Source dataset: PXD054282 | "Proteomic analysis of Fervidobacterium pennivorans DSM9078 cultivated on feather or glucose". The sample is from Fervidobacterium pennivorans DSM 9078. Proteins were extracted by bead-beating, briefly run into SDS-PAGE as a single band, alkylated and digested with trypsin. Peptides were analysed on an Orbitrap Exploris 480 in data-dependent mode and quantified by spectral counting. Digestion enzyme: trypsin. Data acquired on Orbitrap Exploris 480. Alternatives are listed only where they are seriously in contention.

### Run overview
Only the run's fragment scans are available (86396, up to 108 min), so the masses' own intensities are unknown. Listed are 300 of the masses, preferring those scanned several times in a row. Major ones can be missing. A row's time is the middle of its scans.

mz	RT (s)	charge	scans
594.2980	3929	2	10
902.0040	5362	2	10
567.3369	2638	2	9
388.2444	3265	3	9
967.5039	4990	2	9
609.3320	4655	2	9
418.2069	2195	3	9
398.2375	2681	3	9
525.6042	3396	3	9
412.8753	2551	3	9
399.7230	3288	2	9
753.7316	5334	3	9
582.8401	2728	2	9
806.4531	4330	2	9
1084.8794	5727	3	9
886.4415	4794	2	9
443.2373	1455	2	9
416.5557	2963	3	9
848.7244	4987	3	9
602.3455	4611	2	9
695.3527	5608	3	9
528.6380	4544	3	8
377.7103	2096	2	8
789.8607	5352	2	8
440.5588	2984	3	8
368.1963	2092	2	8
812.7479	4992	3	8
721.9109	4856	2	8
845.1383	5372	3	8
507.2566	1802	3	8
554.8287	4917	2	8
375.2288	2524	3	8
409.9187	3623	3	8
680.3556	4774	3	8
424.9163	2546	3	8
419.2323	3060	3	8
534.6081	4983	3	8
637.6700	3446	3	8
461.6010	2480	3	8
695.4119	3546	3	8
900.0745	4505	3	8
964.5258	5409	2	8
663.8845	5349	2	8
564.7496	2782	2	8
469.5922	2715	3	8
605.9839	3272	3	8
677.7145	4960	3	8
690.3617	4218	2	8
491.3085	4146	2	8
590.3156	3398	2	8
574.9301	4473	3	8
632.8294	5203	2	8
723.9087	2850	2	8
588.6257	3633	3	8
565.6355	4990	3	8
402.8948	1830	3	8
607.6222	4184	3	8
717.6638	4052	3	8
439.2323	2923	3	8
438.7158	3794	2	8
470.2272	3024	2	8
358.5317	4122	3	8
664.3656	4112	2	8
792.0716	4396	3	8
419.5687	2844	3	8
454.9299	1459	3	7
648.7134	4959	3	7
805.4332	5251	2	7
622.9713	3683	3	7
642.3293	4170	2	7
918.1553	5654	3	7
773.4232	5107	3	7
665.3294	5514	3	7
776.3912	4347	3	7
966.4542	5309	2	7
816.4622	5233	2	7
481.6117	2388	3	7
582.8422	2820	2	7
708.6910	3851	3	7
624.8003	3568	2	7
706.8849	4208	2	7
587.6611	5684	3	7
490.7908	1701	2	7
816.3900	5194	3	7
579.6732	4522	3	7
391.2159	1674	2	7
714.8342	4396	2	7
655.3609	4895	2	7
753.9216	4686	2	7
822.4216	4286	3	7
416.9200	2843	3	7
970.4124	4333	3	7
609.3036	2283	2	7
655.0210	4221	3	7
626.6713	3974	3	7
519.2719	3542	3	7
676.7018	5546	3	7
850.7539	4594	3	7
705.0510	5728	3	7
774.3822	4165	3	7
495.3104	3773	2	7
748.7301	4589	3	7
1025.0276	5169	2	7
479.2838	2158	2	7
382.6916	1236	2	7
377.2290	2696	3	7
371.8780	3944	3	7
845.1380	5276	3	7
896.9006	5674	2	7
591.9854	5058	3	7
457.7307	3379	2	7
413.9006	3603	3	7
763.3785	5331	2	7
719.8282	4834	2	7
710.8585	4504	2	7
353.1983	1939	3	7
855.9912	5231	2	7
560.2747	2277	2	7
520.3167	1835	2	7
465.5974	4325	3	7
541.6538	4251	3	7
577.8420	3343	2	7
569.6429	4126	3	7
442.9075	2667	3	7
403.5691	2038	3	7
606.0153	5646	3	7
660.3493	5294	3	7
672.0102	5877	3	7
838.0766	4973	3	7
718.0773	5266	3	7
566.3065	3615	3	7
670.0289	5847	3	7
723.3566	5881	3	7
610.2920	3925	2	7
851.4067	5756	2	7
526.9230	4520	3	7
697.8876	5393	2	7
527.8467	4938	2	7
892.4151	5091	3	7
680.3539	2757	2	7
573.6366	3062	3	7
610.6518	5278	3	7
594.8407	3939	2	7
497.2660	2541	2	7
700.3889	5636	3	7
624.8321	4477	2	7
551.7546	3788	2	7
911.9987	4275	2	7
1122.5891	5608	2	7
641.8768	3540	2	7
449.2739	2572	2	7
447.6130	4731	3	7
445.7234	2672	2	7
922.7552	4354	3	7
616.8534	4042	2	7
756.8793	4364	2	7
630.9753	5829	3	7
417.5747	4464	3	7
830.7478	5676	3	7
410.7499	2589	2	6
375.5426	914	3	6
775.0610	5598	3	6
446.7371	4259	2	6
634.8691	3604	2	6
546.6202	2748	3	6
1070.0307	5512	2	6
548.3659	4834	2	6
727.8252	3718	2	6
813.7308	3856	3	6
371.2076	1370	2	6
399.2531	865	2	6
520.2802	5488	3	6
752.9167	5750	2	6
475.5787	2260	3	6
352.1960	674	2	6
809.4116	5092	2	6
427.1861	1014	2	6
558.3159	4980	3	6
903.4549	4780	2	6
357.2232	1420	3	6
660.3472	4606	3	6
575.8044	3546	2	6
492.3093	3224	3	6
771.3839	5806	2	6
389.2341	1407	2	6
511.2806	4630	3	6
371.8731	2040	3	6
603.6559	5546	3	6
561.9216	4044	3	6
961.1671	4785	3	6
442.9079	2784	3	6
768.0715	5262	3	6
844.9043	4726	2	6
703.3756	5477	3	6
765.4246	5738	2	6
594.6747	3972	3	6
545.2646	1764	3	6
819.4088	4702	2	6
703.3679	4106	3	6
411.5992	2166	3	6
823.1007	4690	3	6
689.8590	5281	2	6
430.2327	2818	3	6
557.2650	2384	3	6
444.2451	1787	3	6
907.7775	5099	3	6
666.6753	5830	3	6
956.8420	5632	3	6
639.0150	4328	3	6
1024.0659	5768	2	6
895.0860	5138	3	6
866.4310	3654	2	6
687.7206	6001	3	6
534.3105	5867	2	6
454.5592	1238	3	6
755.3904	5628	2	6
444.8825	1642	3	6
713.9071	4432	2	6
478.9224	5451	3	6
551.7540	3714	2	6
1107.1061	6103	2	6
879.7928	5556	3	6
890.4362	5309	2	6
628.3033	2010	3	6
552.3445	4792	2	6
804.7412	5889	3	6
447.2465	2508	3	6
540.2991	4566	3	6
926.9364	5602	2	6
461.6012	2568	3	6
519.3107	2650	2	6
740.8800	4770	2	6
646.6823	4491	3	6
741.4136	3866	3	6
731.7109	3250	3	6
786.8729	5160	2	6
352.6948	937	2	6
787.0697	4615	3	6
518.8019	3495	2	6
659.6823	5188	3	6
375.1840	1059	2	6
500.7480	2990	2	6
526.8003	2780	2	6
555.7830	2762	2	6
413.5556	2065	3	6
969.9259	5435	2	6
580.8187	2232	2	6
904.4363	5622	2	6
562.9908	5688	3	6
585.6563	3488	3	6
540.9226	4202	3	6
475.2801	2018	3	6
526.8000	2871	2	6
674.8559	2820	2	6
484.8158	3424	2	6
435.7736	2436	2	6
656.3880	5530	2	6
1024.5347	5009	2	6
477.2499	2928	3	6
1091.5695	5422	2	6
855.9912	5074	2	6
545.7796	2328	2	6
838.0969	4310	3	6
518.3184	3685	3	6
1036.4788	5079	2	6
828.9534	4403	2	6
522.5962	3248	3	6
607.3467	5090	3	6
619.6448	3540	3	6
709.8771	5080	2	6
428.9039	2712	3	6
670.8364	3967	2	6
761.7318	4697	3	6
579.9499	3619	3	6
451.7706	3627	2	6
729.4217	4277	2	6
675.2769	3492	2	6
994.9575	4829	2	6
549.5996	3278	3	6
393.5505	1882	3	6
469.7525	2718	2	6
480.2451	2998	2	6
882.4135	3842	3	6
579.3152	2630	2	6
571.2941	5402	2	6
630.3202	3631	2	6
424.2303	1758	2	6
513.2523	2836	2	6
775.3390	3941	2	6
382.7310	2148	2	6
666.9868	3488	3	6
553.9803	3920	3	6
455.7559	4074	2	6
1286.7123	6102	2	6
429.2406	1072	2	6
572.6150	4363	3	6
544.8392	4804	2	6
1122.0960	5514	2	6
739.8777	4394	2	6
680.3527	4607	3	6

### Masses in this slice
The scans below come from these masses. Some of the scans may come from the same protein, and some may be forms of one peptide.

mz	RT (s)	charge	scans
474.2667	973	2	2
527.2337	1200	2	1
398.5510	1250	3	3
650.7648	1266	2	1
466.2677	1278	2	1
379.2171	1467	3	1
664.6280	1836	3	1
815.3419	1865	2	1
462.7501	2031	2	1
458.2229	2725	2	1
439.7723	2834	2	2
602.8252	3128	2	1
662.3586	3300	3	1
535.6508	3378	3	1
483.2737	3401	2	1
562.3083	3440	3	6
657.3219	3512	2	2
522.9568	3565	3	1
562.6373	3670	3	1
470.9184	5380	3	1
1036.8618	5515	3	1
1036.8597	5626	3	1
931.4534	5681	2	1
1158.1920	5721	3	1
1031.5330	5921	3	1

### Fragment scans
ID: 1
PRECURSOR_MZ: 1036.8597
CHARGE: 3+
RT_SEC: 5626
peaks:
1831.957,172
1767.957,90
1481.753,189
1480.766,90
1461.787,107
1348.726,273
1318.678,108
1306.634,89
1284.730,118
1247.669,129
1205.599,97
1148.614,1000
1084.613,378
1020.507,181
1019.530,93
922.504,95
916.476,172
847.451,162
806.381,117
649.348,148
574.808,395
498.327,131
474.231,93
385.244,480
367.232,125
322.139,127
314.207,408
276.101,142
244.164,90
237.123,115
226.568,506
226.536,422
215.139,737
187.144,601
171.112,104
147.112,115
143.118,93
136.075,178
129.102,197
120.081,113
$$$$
ID: TLVAIMENYQNPDGTITVPEVLRPYM[+15.9949]K 0.90
Source protein: Serine--tRNA ligase (serS, H9U9M1)
Peak identities:
129.102: y_1-H2O
136.075: immonium Y
143.118: internal VA-CO
147.112: y_1
171.112: internal VA
187.144: a_2
215.139: b_2
314.207: b_3
367.232: b_4-H2O
385.244: b_4
498.327: b_5
574.808: y_9²⁺
916.476: y_16²⁺
1084.613: y_9-CH4SO
1148.614: y_9
1247.669: y_10
1284.730: y_11-CH4SO
1348.726: y_11
1767.957: y_16-CH4SO
1831.957: y_16

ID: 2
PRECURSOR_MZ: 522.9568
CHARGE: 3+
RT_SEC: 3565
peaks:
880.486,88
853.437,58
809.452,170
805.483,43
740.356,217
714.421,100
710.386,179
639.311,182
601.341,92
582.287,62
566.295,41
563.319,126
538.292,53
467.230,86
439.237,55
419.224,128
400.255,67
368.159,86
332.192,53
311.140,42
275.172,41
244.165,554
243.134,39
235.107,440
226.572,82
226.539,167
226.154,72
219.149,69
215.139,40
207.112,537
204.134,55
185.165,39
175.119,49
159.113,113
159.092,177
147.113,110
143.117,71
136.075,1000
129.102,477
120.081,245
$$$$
ID: MKELVILTGYSGAGK 0.99
Source protein: P-loop-containing kinase (Ferpe_1470, H9UDE6)
Peak identities:
129.102: y_1-H2O
136.075: immonium Y
147.113: y_1
204.134: y_2
275.172: y_3
332.192: y_4
419.224: y_5
582.287: y_6
601.341: b_5
639.311: y_7
714.421: b_6
740.356: y_8
853.437: y_9
Looks chimeric with: YAVFYGVPK, charge 2, m/z 522.28; its peaks: b_2 235.107, y_2 244.165, y_4 400.255, y_5 563.319, y_6 710.386, y_7 809.452, y_8 880.486

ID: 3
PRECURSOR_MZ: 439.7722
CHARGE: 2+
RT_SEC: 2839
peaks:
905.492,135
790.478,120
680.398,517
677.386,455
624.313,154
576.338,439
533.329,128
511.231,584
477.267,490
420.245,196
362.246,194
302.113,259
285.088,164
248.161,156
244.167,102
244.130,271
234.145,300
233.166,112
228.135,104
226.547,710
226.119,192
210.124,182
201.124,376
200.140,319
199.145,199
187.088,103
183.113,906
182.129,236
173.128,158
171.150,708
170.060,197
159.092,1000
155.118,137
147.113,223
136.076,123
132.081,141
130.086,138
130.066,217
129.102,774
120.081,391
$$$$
ID: VVFLTATK 0.99
Source protein: P-loop-containing kinase (Ferpe_1470, H9UDE6)
Peak identities:
120.081: immonium F
129.102: y_1-H2O
130.086: y_1-NH3
147.113: y_1
171.150: a_2
199.145: b_2
248.161: y_2
420.245: y_4
533.329: y_5
680.398: y_6
Looks chimeric with: QVWDLTVDKSK, charge 3, m/z 440.24; its peaks: b_2 228.135, y_2 234.145, y_4 477.267, y_5 576.338, y_6 677.386, y_8 905.492

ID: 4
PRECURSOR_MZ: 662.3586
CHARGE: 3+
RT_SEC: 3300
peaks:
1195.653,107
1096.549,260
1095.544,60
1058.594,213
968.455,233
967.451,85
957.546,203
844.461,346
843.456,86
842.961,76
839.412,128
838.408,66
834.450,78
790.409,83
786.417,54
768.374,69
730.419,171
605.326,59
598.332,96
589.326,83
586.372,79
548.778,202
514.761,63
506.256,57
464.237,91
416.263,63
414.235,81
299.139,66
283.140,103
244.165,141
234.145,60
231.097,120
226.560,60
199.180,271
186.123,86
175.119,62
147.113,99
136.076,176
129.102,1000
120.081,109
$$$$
ID: DGKLNYVHTLNGSGLAIGR 0.99
Source protein: Serine--tRNA ligase (serS, H9U9M1)
Peak identities:
136.076: immonium Y
175.119: y_1
186.123: internal GK
283.140: b_3-H2O
414.235: b_4
416.263: y_4
464.237: b_8²⁺
514.761: b_9²⁺
586.372: y_6
589.326: y_12-H2O²⁺
598.332: y_12²⁺
730.419: y_8
786.417: y_15²⁺
790.409: b_7
834.450: y_16-NH3²⁺
842.961: y_16²⁺
843.456: y_16²⁺ 13C
844.461: y_9
957.546: y_10
1058.594: y_11
1195.653: y_12

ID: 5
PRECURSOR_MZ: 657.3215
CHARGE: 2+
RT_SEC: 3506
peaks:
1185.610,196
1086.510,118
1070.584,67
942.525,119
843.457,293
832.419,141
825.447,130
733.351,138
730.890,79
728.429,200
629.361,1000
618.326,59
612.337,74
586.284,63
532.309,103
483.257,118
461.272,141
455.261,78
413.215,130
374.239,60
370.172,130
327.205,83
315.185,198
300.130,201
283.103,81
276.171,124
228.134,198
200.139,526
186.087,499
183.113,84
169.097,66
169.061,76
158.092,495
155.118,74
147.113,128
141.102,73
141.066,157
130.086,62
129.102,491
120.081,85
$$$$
ID: NIDGVNDYLYK 0.60
Source protein: P-loop-containing kinase (Ferpe_1470, H9UDE6), if the peptide is right
Peak identities:
129.102: y_1-H2O
130.086: y_1-NH3
147.113: y_1
200.139: a_2
228.134: b_2
1086.510: y_9
Looks chimeric with: NANLVFKDQVDVPASNLK, charge 3, m/z 658.02; its peaks: b_2 186.087, b_3 300.130, y_3 374.239, b_4 413.215, y_4 461.272, y_5 532.309, y_6 629.361, y_7 728.429, y_8 843.457, y_9 942.525, y_10 1070.584, y_11 1185.610

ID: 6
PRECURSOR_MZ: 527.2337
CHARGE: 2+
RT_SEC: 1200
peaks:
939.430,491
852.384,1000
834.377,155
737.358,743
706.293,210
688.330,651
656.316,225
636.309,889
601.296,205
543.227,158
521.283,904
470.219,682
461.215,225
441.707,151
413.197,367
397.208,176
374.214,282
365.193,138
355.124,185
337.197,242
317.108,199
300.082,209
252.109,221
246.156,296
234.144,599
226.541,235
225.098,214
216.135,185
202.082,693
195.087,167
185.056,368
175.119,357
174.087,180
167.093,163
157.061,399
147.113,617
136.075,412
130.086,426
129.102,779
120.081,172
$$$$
ID: SNDTDFQAR 0.99
Source protein: Serine--tRNA ligase (serS, H9U9M1)
Peak identities:
120.081: immonium F
174.087: a_2
175.119: y_1
185.056: b_2-NH3
202.082: b_2
246.156: y_2
300.082: b_3-NH3
317.108: b_3
374.214: y_3
521.283: y_4
636.309: y_5
737.358: y_6
834.377: y_7-H2O
852.384: y_7

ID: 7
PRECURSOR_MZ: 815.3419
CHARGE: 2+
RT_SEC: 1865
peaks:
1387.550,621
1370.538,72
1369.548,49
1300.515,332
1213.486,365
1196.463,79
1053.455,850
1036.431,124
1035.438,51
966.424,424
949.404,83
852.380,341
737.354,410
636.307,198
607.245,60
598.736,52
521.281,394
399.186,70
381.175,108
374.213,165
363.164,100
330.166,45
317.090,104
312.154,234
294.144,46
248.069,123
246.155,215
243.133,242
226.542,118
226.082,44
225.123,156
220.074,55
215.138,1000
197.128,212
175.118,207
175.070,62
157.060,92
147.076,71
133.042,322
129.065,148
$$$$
Relative to scan 6, this peptide measures about 576.22 Da heavier. Shared peaks include scan 6's y_1, y_2, y_3, y_4, y_5, y_6 and y_7.
ID: EISSC[+57.0215]SNDTDFQAR 0.99
Source protein: Serine--tRNA ligase (serS, H9U9M1)
Peak identities:
133.042: immonium C(cam)
147.076: internal SS-CO
157.060: internal SS-H2O
175.070: internal SS
175.118: y_1
215.138: a_2
220.074: internal SC[+57.0215]-CO
225.123: b_2-H2O
243.133: b_2
246.155: y_2
248.069: internal SC[+57.0215]
312.154: b_3-H2O
330.166: b_3
374.213: y_3
399.186: b_4-H2O
521.281: y_4
598.736: y_10-NH3²⁺
607.245: y_10²⁺
636.307: y_5
737.354: y_6
852.380: y_7
949.404: y_8-NH3
966.424: y_8
1035.438: y_9-H2O
1036.431: y_9-NH3
1053.455: y_9
1196.463: y_10-NH3
1213.486: y_10
1300.515: y_11
1369.548: y_12-H2O
1387.550: y_12

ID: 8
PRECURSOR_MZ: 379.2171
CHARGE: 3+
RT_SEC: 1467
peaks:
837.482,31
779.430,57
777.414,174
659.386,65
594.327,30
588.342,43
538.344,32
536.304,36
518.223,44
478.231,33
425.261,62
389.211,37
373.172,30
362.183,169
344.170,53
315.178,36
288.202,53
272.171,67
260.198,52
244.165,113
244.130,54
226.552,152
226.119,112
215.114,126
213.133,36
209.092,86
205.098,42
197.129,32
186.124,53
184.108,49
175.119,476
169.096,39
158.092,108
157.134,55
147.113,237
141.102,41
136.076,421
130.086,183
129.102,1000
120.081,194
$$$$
ID: DKEVKEFLK 0.99
Source protein: P-loop-containing kinase (Ferpe_1470, H9UDE6)
Peak identities:
120.081: immonium F
129.102: y_1-H2O
130.086: y_1-NH3
147.113: y_1
226.119: b_2-H2O
244.130: b_2
260.198: y_2
373.172: b_3
536.304: y_4

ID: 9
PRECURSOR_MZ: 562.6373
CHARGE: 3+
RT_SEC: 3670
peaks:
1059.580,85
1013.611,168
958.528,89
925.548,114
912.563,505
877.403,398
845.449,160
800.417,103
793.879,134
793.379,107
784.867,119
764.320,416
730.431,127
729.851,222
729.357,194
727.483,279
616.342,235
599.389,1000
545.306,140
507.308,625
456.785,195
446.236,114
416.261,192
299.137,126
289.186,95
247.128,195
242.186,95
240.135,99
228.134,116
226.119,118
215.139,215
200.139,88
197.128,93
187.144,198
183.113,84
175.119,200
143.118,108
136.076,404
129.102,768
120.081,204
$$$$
ID: LNYVHTLN[+0.9840]GSGLAIGR 0.90
Source protein: Serine--tRNA ligase (serS, H9U9M1)
Peak identities:
136.076: immonium Y
175.119: y_1
200.139: a_2
228.134: b_2
416.261: y_4
845.449: y_9
958.528: y_10
1059.580: y_11

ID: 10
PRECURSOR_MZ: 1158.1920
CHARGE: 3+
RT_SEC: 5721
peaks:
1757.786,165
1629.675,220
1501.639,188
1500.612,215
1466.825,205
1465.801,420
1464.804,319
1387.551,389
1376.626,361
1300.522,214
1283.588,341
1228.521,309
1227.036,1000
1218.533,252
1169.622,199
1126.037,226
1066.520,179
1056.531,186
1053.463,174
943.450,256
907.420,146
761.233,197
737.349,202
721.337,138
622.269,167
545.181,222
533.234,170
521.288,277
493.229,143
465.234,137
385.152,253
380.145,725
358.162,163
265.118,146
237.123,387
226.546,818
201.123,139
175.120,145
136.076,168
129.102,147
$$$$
Against scan 7, this peptide measures about 1842.88 Da heavier. Recurring here: scan 7's y_1, y_4, y_6, y_9, y_11 and y_12.
ID: TYDIEVWLPSYNAYKEISSC[+57.0215]SNDTDFQAR 0.99
Source protein: Serine--tRNA ligase (serS, H9U9M1)
Peak identities:
136.076: immonium Y
175.120: y_1
201.123: internal IS
237.123: a_2
265.118: b_2
358.162: internal DIE
380.145: b_3
465.234: a_4
493.229: b_4
521.288: y_4
533.234: internal PSYNA
622.269: b_5
721.337: b_6
737.349: y_6
907.420: b_7
1053.463: y_9
1218.533: y_21-NH3²⁺
1227.036: y_21²⁺
1283.588: y_22²⁺
1300.522: y_11
1376.626: y_23²⁺
1387.551: y_12
1500.612: y_13
1629.675: y_14
1757.786: y_15

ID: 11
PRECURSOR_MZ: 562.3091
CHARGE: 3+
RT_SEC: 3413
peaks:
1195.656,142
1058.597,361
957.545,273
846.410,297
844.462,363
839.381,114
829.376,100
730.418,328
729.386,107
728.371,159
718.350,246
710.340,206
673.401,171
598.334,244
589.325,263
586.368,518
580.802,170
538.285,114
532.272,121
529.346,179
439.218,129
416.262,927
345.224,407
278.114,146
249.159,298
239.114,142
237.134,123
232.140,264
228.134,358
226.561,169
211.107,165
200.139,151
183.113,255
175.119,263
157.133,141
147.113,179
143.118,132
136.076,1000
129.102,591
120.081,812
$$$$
Relative to scan 9, this peptide measures about 0.98 Da lighter. Recurring here: that scan's b_2, y_1 and y_4. Moved by the same mass: that scan's y_9 to 844.462, y_10 to 957.545, y_11 to 1058.597.
ID: LNYVHTLNGSGLAIGR 0.99
Source protein: Serine--tRNA ligase (serS, H9U9M1)
Peak identities:
136.076: immonium Y
175.119: y_1
200.139: a_2
211.107: b_2-NH3
228.134: b_2
232.140: y_2
237.134: internal VH
239.114: internal HT
278.114: internal NY
345.224: y_3
416.262: y_4
529.346: y_5
586.368: y_6
589.325: y_12-H2O²⁺
598.334: y_12²⁺
673.401: y_7
728.371: b_6
729.386: y_14²⁺
730.418: y_8
844.462: y_9
957.545: y_10
1058.597: y_11
1195.656: y_12

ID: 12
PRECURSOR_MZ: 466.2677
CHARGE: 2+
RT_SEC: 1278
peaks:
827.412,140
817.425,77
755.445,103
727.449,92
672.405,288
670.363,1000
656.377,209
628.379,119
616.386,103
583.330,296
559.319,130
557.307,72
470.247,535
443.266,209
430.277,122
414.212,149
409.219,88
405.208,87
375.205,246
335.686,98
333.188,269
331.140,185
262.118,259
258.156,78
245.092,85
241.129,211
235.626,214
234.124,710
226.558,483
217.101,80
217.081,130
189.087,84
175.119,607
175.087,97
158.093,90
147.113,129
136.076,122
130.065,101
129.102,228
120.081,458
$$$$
ID: TDVIKPMK 0.90
Source protein: Serine--tRNA ligase (serS, H9U9M1)
Peak identities:
129.102: y_1-H2O
147.113: y_1
189.087: a_2
217.081: b_2
375.205: y_3
616.386: y_5
Looks chimeric with: TRLEGVVR, charge 2, m/z 465.28; its peaks: y_1 175.119, b_2 258.156, y_4 430.277, b_5 557.307, y_5 559.319, b_6 656.377, y_6 672.405, b_7 755.445

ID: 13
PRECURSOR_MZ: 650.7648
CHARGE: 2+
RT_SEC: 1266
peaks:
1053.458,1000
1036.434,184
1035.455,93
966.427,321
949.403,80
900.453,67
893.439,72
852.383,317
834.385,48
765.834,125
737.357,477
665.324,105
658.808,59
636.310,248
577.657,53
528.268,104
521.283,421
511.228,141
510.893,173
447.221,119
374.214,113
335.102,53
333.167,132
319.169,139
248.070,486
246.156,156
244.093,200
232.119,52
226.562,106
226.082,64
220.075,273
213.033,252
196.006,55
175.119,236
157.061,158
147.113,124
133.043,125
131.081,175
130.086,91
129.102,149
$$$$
Against scan 6, this peptide measures about 247.06 Da heavier. Shared peaks include that scan's y_1, y_2, y_3, y_4, y_5, y_6 and y_7.
ID: SC[+57.0215]SNDTDFQAR 0.99
Source protein: Serine--tRNA ligase (serS, H9U9M1)
Peak identities:
133.043: immonium C(cam)
175.119: y_1
220.075: a_2
246.156: y_2
248.070: b_2
335.102: b_3
374.214: y_3
521.283: y_4
636.310: y_5
737.357: y_6
852.383: y_7
949.403: y_8-NH3
966.427: y_8
1035.455: y_9-H2O
1036.434: y_9-NH3
1053.458: y_9

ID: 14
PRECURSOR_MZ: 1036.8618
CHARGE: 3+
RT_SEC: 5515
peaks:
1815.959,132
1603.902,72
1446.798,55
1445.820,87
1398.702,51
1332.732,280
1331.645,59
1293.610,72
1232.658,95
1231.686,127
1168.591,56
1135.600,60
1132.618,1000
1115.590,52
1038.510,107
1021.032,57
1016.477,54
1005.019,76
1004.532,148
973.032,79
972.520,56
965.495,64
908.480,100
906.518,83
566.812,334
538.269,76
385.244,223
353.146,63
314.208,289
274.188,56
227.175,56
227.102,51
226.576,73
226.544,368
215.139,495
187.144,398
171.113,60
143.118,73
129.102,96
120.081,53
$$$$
The same precursor as scan 1, but 2 min earlier. A modification may sit on another residue here, which would move the fragments between the two sites. Shared peaks include scan 1's b_2, b_3 and b_4.
ID: TLVAIM[+15.9949]ENYQNPDGTITVPEVLRPYMK 0.90
Source protein: Serine--tRNA ligase (serS, H9U9M1)
Peak identities:
129.102: y_1-H2O
143.118: internal VA-CO
171.113: internal VA
187.144: a_2
215.139: b_2
227.102: internal PE
314.208: b_3
385.244: b_4
538.269: y_4
566.812: y_9²⁺
906.518: y_7
908.480: y_16²⁺
1021.032: y_18-NH3²⁺
1115.590: y_9-NH3
1132.618: y_9
1231.686: y_10
1293.610: b_11
1332.732: y_11
1445.820: y_12
1603.902: y_14
1815.959: y_16

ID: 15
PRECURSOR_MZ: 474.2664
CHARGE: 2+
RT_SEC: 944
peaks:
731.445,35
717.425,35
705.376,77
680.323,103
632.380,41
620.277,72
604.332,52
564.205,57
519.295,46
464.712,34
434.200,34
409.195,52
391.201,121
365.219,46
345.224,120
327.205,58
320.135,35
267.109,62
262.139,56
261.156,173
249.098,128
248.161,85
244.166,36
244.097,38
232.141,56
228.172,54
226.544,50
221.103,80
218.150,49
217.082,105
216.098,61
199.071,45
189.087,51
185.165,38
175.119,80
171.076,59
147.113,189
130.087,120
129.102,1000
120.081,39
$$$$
Relative to scan 12, the neutral mass is about 16.00 Da heavier. The peaks in common include that scan's b_2 and y_1. Shifted by that mass: scan 12's y_3 to 391.201, y_5 to 632.380.
ID: TDVIKPM[+15.9949]K 0.99
Source protein: Serine--tRNA ligase (serS, H9U9M1)
Peak identities:
129.102: y_1-H2O
130.087: y_1-NH3
147.113: y_1
189.087: a_2
199.071: b_2-H2O
217.082: b_2
327.205: y_3-CH4SO
391.201: y_3
519.295: y_4
632.380: y_5
731.445: y_6

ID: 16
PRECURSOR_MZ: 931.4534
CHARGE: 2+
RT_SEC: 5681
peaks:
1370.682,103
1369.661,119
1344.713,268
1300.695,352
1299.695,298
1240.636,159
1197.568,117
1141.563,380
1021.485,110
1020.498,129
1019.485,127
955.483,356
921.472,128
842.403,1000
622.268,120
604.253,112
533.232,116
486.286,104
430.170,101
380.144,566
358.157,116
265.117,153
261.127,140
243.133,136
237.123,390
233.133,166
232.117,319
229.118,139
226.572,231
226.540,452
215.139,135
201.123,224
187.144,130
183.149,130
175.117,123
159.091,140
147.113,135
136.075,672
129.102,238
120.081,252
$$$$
Compared with scan 10, this peptide measures about 1610.66 Da lighter. The peaks in common include scan 10's b_2, b_3 and b_5.
ID: TYDIEVWLPSYNAYK 0.99
Source protein: Serine--tRNA ligase (serS, H9U9M1)
Peak identities:
129.102: y_1-H2O
136.075: immonium Y
147.113: y_1
159.091: immonium W
201.123: internal DI-CO
215.139: internal IE-CO
229.118: internal DI
237.123: a_2
243.133: internal IE
265.117: b_2
358.157: internal DIE
380.144: b_3
533.232: internal PSYNA
604.253: b_5-H2O
622.268: b_5
842.403: y_7
955.483: y_8
1020.498: b_8
1141.563: y_9
1240.636: y_10
1369.661: y_11

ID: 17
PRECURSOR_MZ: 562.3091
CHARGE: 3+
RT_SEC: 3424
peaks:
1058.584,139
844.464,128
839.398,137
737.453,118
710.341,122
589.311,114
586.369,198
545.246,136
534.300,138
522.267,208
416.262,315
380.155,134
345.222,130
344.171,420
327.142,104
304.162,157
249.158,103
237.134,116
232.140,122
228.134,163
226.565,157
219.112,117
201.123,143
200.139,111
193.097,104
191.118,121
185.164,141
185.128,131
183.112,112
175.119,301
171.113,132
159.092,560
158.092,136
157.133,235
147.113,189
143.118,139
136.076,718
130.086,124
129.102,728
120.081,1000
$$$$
The same precursor as scan 11 and at about the same time. The peaks in common include scan 11's b_2, y_1, y_2, y_3, y_4, y_6, y_9 and y_11.
ID: LNYVHTLNGSGLAIGR 0.99
Source protein: Serine--tRNA ligase (serS, H9U9M1)
Peak identities:
136.076: immonium Y
158.092: y_1-NH3
175.119: y_1
200.139: a_2
228.134: b_2
232.140: y_2
345.222: y_3
416.262: y_4
586.369: y_6
844.464: y_9
1058.584: y_11

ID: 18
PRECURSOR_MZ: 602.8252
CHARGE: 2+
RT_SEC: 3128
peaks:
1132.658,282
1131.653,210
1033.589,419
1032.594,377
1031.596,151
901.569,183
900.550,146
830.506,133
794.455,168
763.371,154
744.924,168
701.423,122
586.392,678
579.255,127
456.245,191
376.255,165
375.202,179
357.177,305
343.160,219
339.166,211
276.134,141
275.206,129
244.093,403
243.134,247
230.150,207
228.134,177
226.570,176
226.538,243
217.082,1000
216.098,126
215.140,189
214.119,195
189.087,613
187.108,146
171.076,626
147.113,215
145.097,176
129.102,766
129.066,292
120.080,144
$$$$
ID: ELVVAIGC[+57.0215]TGGK selected as M+1 0.60
Source protein: P-loop-containing kinase (Ferpe_1470, H9UDE6), if the peptide is right
Peak identities:
129.102: y_1-H2O
147.113: y_1
187.108: y_2-NH3
215.140: a_2
243.134: b_2
579.255: y_6
763.371: y_8

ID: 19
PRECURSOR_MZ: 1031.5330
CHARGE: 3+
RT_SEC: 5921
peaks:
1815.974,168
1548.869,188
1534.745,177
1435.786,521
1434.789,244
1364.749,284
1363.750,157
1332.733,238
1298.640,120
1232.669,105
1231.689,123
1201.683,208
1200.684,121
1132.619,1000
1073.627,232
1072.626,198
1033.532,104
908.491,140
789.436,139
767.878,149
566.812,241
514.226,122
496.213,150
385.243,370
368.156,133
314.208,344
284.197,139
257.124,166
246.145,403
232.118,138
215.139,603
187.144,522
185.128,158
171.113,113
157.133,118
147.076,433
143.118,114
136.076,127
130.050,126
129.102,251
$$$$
Relative to scan 1, the neutral mass is about 15.98 Da lighter. The peaks in common include scan 1's b_2, b_3 and b_4. Moved by the same mass, divided by the ion's charge: that scan's y_9 to 1132.619, y_9²⁺ to 566.812, y_10 to 1231.689, y_11 to 1332.733, y_16 to 1815.974.
ID: TLVAIMENYQNPDGTITVPEVLRPYMK 0.90
Source protein: Serine--tRNA ligase (serS, H9U9M1)
Peak identities:
129.102: y_1-H2O
136.076: immonium Y
143.118: internal VA-CO
157.133: internal AI-CO
171.113: internal VA
185.128: internal AI
187.144: a_2
215.139: b_2
284.197: internal LVA
314.208: b_3
385.243: b_4
566.812: y_9²⁺
908.491: y_16²⁺
1132.619: y_9
1231.689: y_10
1332.733: y_11
1815.974: y_16

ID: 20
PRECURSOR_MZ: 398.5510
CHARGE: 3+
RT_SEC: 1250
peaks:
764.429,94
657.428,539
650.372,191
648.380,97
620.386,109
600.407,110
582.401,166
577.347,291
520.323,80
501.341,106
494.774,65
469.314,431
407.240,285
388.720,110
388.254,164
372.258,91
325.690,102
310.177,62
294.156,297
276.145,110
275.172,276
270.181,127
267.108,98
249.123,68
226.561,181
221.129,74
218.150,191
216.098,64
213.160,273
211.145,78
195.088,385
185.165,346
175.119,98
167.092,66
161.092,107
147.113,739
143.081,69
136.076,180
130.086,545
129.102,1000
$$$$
ID: TSQLNPHQLR 0.50
Source protein: P-loop-containing kinase (Ferpe_1470, H9UDE6), if the peptide is right
Peak identities:
161.092: a_2
175.119: y_1
325.690: y_5²⁺
494.774: y_8-NH3²⁺
650.372: y_5
764.429: y_6

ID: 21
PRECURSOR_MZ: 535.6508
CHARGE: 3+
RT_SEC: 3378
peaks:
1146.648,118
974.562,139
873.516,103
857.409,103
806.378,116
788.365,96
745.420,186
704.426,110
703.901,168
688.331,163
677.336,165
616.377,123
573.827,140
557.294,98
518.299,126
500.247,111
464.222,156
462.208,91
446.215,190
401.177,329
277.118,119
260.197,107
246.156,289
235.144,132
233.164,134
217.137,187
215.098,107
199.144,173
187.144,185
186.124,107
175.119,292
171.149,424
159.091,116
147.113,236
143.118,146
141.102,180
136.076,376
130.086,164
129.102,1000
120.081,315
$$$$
Relative to scan 3, this peptide measures about 726.40 Da heavier. The peaks in common include scan 3's b_2. Moved by the same mass: that scan's y_1 to 873.516 (y_7 here), y_2 to 974.562 (y_8 here), y_4 to 1146.648 (y_10 here).
ID: VVFLTATKETLVQR 0.99
Source protein: P-loop-containing kinase (Ferpe_1470, H9UDE6)
Peak identities:
120.081: immonium F
171.149: a_2
175.119: y_1
199.144: b_2
573.827: y_10²⁺
616.377: y_5
703.901: y_12²⁺
745.420: y_6
873.516: y_7
974.562: y_8
1146.648: y_10

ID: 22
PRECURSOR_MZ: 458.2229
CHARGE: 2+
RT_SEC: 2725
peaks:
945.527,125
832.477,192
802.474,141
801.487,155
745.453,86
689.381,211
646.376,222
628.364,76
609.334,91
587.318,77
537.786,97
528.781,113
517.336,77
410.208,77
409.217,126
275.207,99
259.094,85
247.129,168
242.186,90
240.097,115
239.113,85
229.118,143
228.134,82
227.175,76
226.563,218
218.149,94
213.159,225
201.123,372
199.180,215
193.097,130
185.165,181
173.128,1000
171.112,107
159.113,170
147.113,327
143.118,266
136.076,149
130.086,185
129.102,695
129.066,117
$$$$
ID: GYMFGNVK 0.60
Source protein: P-loop-containing kinase (Ferpe_1470, H9UDE6), if the peptide is right
Peak identities:
129.102: y_1-H2O
130.086: y_1-NH3
136.076: immonium Y
147.113: y_1
193.097: a_2

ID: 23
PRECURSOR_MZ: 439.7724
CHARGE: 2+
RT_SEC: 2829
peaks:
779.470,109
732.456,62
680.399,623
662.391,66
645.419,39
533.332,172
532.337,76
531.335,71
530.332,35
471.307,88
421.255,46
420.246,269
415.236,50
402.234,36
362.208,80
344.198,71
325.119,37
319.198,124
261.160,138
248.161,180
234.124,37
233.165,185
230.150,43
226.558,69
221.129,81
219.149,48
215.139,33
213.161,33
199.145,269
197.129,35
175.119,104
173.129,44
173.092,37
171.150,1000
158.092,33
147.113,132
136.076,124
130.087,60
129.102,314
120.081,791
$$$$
Same precursor as scan 3 and at about the same time. Shared peaks include scan 3's b_2, y_1, y_2, y_4, y_5 and y_6.
ID: VVFLTATK 0.99
Source protein: P-loop-containing kinase (Ferpe_1470, H9UDE6)
Peak identities:
120.081: immonium F
129.102: y_1-H2O
130.087: y_1-NH3
147.113: y_1
171.150: a_2
173.092: internal TA
197.129: internal LT-H2O
199.145: b_2
215.139: internal LT
230.150: y_2-H2O
233.165: internal FL-CO
248.161: y_2
261.160: internal FL
319.198: y_3
344.198: internal FLT-H2O
362.208: internal FLT
402.234: y_4-H2O
420.246: y_4
533.332: y_5
662.391: y_6-H2O
680.399: y_6
779.470: y_7

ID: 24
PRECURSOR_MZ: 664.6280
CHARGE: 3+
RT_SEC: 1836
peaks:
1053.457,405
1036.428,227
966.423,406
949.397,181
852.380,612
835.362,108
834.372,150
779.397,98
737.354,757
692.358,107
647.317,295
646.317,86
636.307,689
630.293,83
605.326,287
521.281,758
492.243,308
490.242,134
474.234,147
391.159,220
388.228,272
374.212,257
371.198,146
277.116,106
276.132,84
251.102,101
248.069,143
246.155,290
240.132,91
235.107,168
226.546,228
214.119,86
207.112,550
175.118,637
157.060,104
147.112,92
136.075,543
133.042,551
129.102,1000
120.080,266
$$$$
Against scan 7, this peptide measures about 362.19 Da heavier. Recurring here: scan 7's y_2, y_3, y_4, y_5, y_6, y_7, y_8 and y_9. Shifted by that mass: scan 7's b_2 to 605.326 (b_5 here), b_3 to 692.358 (b_6 here).
ID: AYKEISSC[+57.0215]SNDTDFQAR 0.99
Source protein: Serine--tRNA ligase (serS, H9U9M1)
Peak identities:
120.080: immonium F
133.042: immonium C(cam)
136.075: immonium Y
175.118: y_1
207.112: a_2
235.107: b_2
246.155: y_2
248.069: internal SC[+57.0215]
276.132: internal FQ
374.212: y_3
391.159: internal DFQ
474.234: b_4-H2O
492.243: b_4
521.281: y_4
605.326: b_5
636.307: y_5
692.358: b_6
737.354: y_6
779.397: b_7
834.372: y_7-H2O
835.362: y_7-NH3
852.380: y_7
949.397: y_8-NH3
966.423: y_8
1036.428: y_9-NH3
1053.457: y_9

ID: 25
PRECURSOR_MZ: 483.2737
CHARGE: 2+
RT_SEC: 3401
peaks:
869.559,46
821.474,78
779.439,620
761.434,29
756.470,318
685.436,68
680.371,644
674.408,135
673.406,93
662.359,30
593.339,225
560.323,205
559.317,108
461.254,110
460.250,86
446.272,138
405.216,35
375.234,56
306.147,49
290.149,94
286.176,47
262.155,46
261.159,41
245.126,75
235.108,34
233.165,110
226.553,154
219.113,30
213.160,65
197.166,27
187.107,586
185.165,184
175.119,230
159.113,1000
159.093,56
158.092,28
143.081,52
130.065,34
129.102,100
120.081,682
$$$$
ID: SVVSFAISR 0.99
Source protein: P-loop-containing kinase (Ferpe_1470, H9UDE6)
Peak identities:
120.081: immonium F
158.092: y_1-NH3
159.113: a_2
175.119: y_1
187.107: b_2
219.113: internal FA
235.108: internal SF
245.126: y_2-NH3
286.176: b_3
306.147: internal SFA
375.234: y_3
405.216: internal VSFA
446.272: y_4
593.339: y_5
662.359: y_6-H2O
680.371: y_6
761.434: y_7-H2O
779.439: y_7

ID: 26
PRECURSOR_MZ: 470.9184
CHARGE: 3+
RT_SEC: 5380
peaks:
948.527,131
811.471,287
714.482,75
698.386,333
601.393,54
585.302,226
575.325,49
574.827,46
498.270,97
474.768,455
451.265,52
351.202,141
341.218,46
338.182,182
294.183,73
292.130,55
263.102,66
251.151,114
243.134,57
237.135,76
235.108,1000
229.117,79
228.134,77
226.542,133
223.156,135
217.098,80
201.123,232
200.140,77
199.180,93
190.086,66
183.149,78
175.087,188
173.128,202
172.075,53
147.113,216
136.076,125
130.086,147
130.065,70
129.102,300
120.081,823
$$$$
ID: DFTVHIISFGFK 0.99
Source protein: P-loop-containing kinase (Ferpe_1470, H9UDE6)
Peak identities:
120.081: immonium F
129.102: y_1-H2O
130.086: y_1-NH3
147.113: y_1
173.128: internal TV-CO
201.123: internal TV
223.156: internal HI-CO
235.108: a_2
237.135: internal VH
251.151: internal HI
263.102: b_2
292.130: internal SFG
294.183: y_2
338.182: internal TVH
351.202: y_3
451.265: internal TVHI
474.768: y_8²⁺
498.270: y_4
574.827: y_10²⁺
575.325: y_10²⁺ 13C
585.302: y_5
698.386: y_6
811.471: y_7
948.527: y_8

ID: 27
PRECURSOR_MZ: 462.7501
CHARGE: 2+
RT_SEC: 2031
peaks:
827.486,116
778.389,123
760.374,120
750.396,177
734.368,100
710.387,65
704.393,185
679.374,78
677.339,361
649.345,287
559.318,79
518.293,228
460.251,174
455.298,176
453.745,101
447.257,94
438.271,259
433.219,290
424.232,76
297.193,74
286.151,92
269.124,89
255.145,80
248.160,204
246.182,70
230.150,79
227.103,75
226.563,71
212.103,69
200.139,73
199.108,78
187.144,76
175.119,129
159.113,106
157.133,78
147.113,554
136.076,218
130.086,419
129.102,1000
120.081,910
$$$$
ID: ERFPFTK 0.99
Source protein: P-loop-containing kinase (Ferpe_1470, H9UDE6)
Peak identities:
120.081: immonium F
129.102: y_1-H2O
130.086: y_1-NH3
147.113: y_1
230.150: y_2-H2O
248.160: y_2
269.124: b_2-NH3
286.151: b_2
433.219: b_3
453.745: precursor-H2O²⁺
649.345: a_5
677.339: b_5
750.396: a_6
760.374: b_6-H2O
778.389: b_6
Looks chimeric with: KLVNPESVASNVK, charge 3, m/z 462.26; its peaks: y_2 246.182, y_4 447.257, b_4 455.298, y_5 518.293, y_7 704.393

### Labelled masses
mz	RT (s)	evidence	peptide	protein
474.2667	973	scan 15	TDVIKPM[+15.9949]K	serS
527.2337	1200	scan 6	SNDTDFQAR	serS
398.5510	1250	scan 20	TSQLNPHQLR (only a guess)	P-loop-containing kinase (H9UDE6), if the peptide is right
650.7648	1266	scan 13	SC[+57.0215]SNDTDFQAR	serS
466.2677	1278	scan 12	TDVIKPMK	serS
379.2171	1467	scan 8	DKEVKEFLK	P-loop-containing kinase (H9UDE6)
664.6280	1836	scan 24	AYKEISSC[+57.0215]SNDTDFQAR	serS
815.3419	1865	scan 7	EISSC[+57.0215]SNDTDFQAR	serS
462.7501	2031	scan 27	ERFPFTK	P-loop-containing kinase (H9UDE6)
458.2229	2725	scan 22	GYMFGNVK (uncertain)	P-loop-containing kinase (H9UDE6), if the peptide is right
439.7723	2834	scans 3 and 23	VVFLTATK	P-loop-containing kinase (H9UDE6)
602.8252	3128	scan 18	ELVVAIGC[+57.0215]TGGK selected as M+1 (uncertain)	P-loop-containing kinase (H9UDE6), if the peptide is right
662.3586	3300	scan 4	DGKLNYVHTLNGSGLAIGR	serS
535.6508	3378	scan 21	VVFLTATKETLVQR	P-loop-containing kinase (H9UDE6)
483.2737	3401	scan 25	SVVSFAISR	P-loop-containing kinase (H9UDE6)
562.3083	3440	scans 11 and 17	LNYVHTLNGSGLAIGR	serS
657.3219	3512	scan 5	NIDGVNDYLYK (uncertain)	P-loop-containing kinase (H9UDE6), if the peptide is right
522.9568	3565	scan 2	MKELVILTGYSGAGK	P-loop-containing kinase (H9UDE6)
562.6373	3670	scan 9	LNYVHTLN[+0.9840]GSGLAIGR	serS
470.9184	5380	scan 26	DFTVHIISFGFK	P-loop-containing kinase (H9UDE6)
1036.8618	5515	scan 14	TLVAIM[+15.9949]ENYQNPDGTITVPEVLRPYMK	serS
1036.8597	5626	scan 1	TLVAIMENYQNPDGTITVPEVLRPYM[+15.9949]K	serS
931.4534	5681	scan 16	TYDIEVWLPSYNAYK	serS
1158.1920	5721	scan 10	TYDIEVWLPSYNAYKEISSC[+57.0215]SNDTDFQAR	serS
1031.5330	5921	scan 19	TLVAIMENYQNPDGTITVPEVLRPYMK	serS

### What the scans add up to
- Scans 1, 4, 6, 7, 9, 10, 11, 12, 13, 14, 15, 16, 17, 19 and 24: 10 peptides of Serine--tRNA ligase (serS, H9U9M1). These scans cover residues 335-363 and 373-426 of its 426 residues.
- Scans 2, 3, 8, 21, 23, 25, 26 and 27: 7 peptides of P-loop-containing kinase (Ferpe_1470, H9UDE6). These scans cover residues 1-15, 75-95, 159-170, 202-210 and 224-232 of its 282 residues. Scans 5, 18, 20 and 22 may belong here too.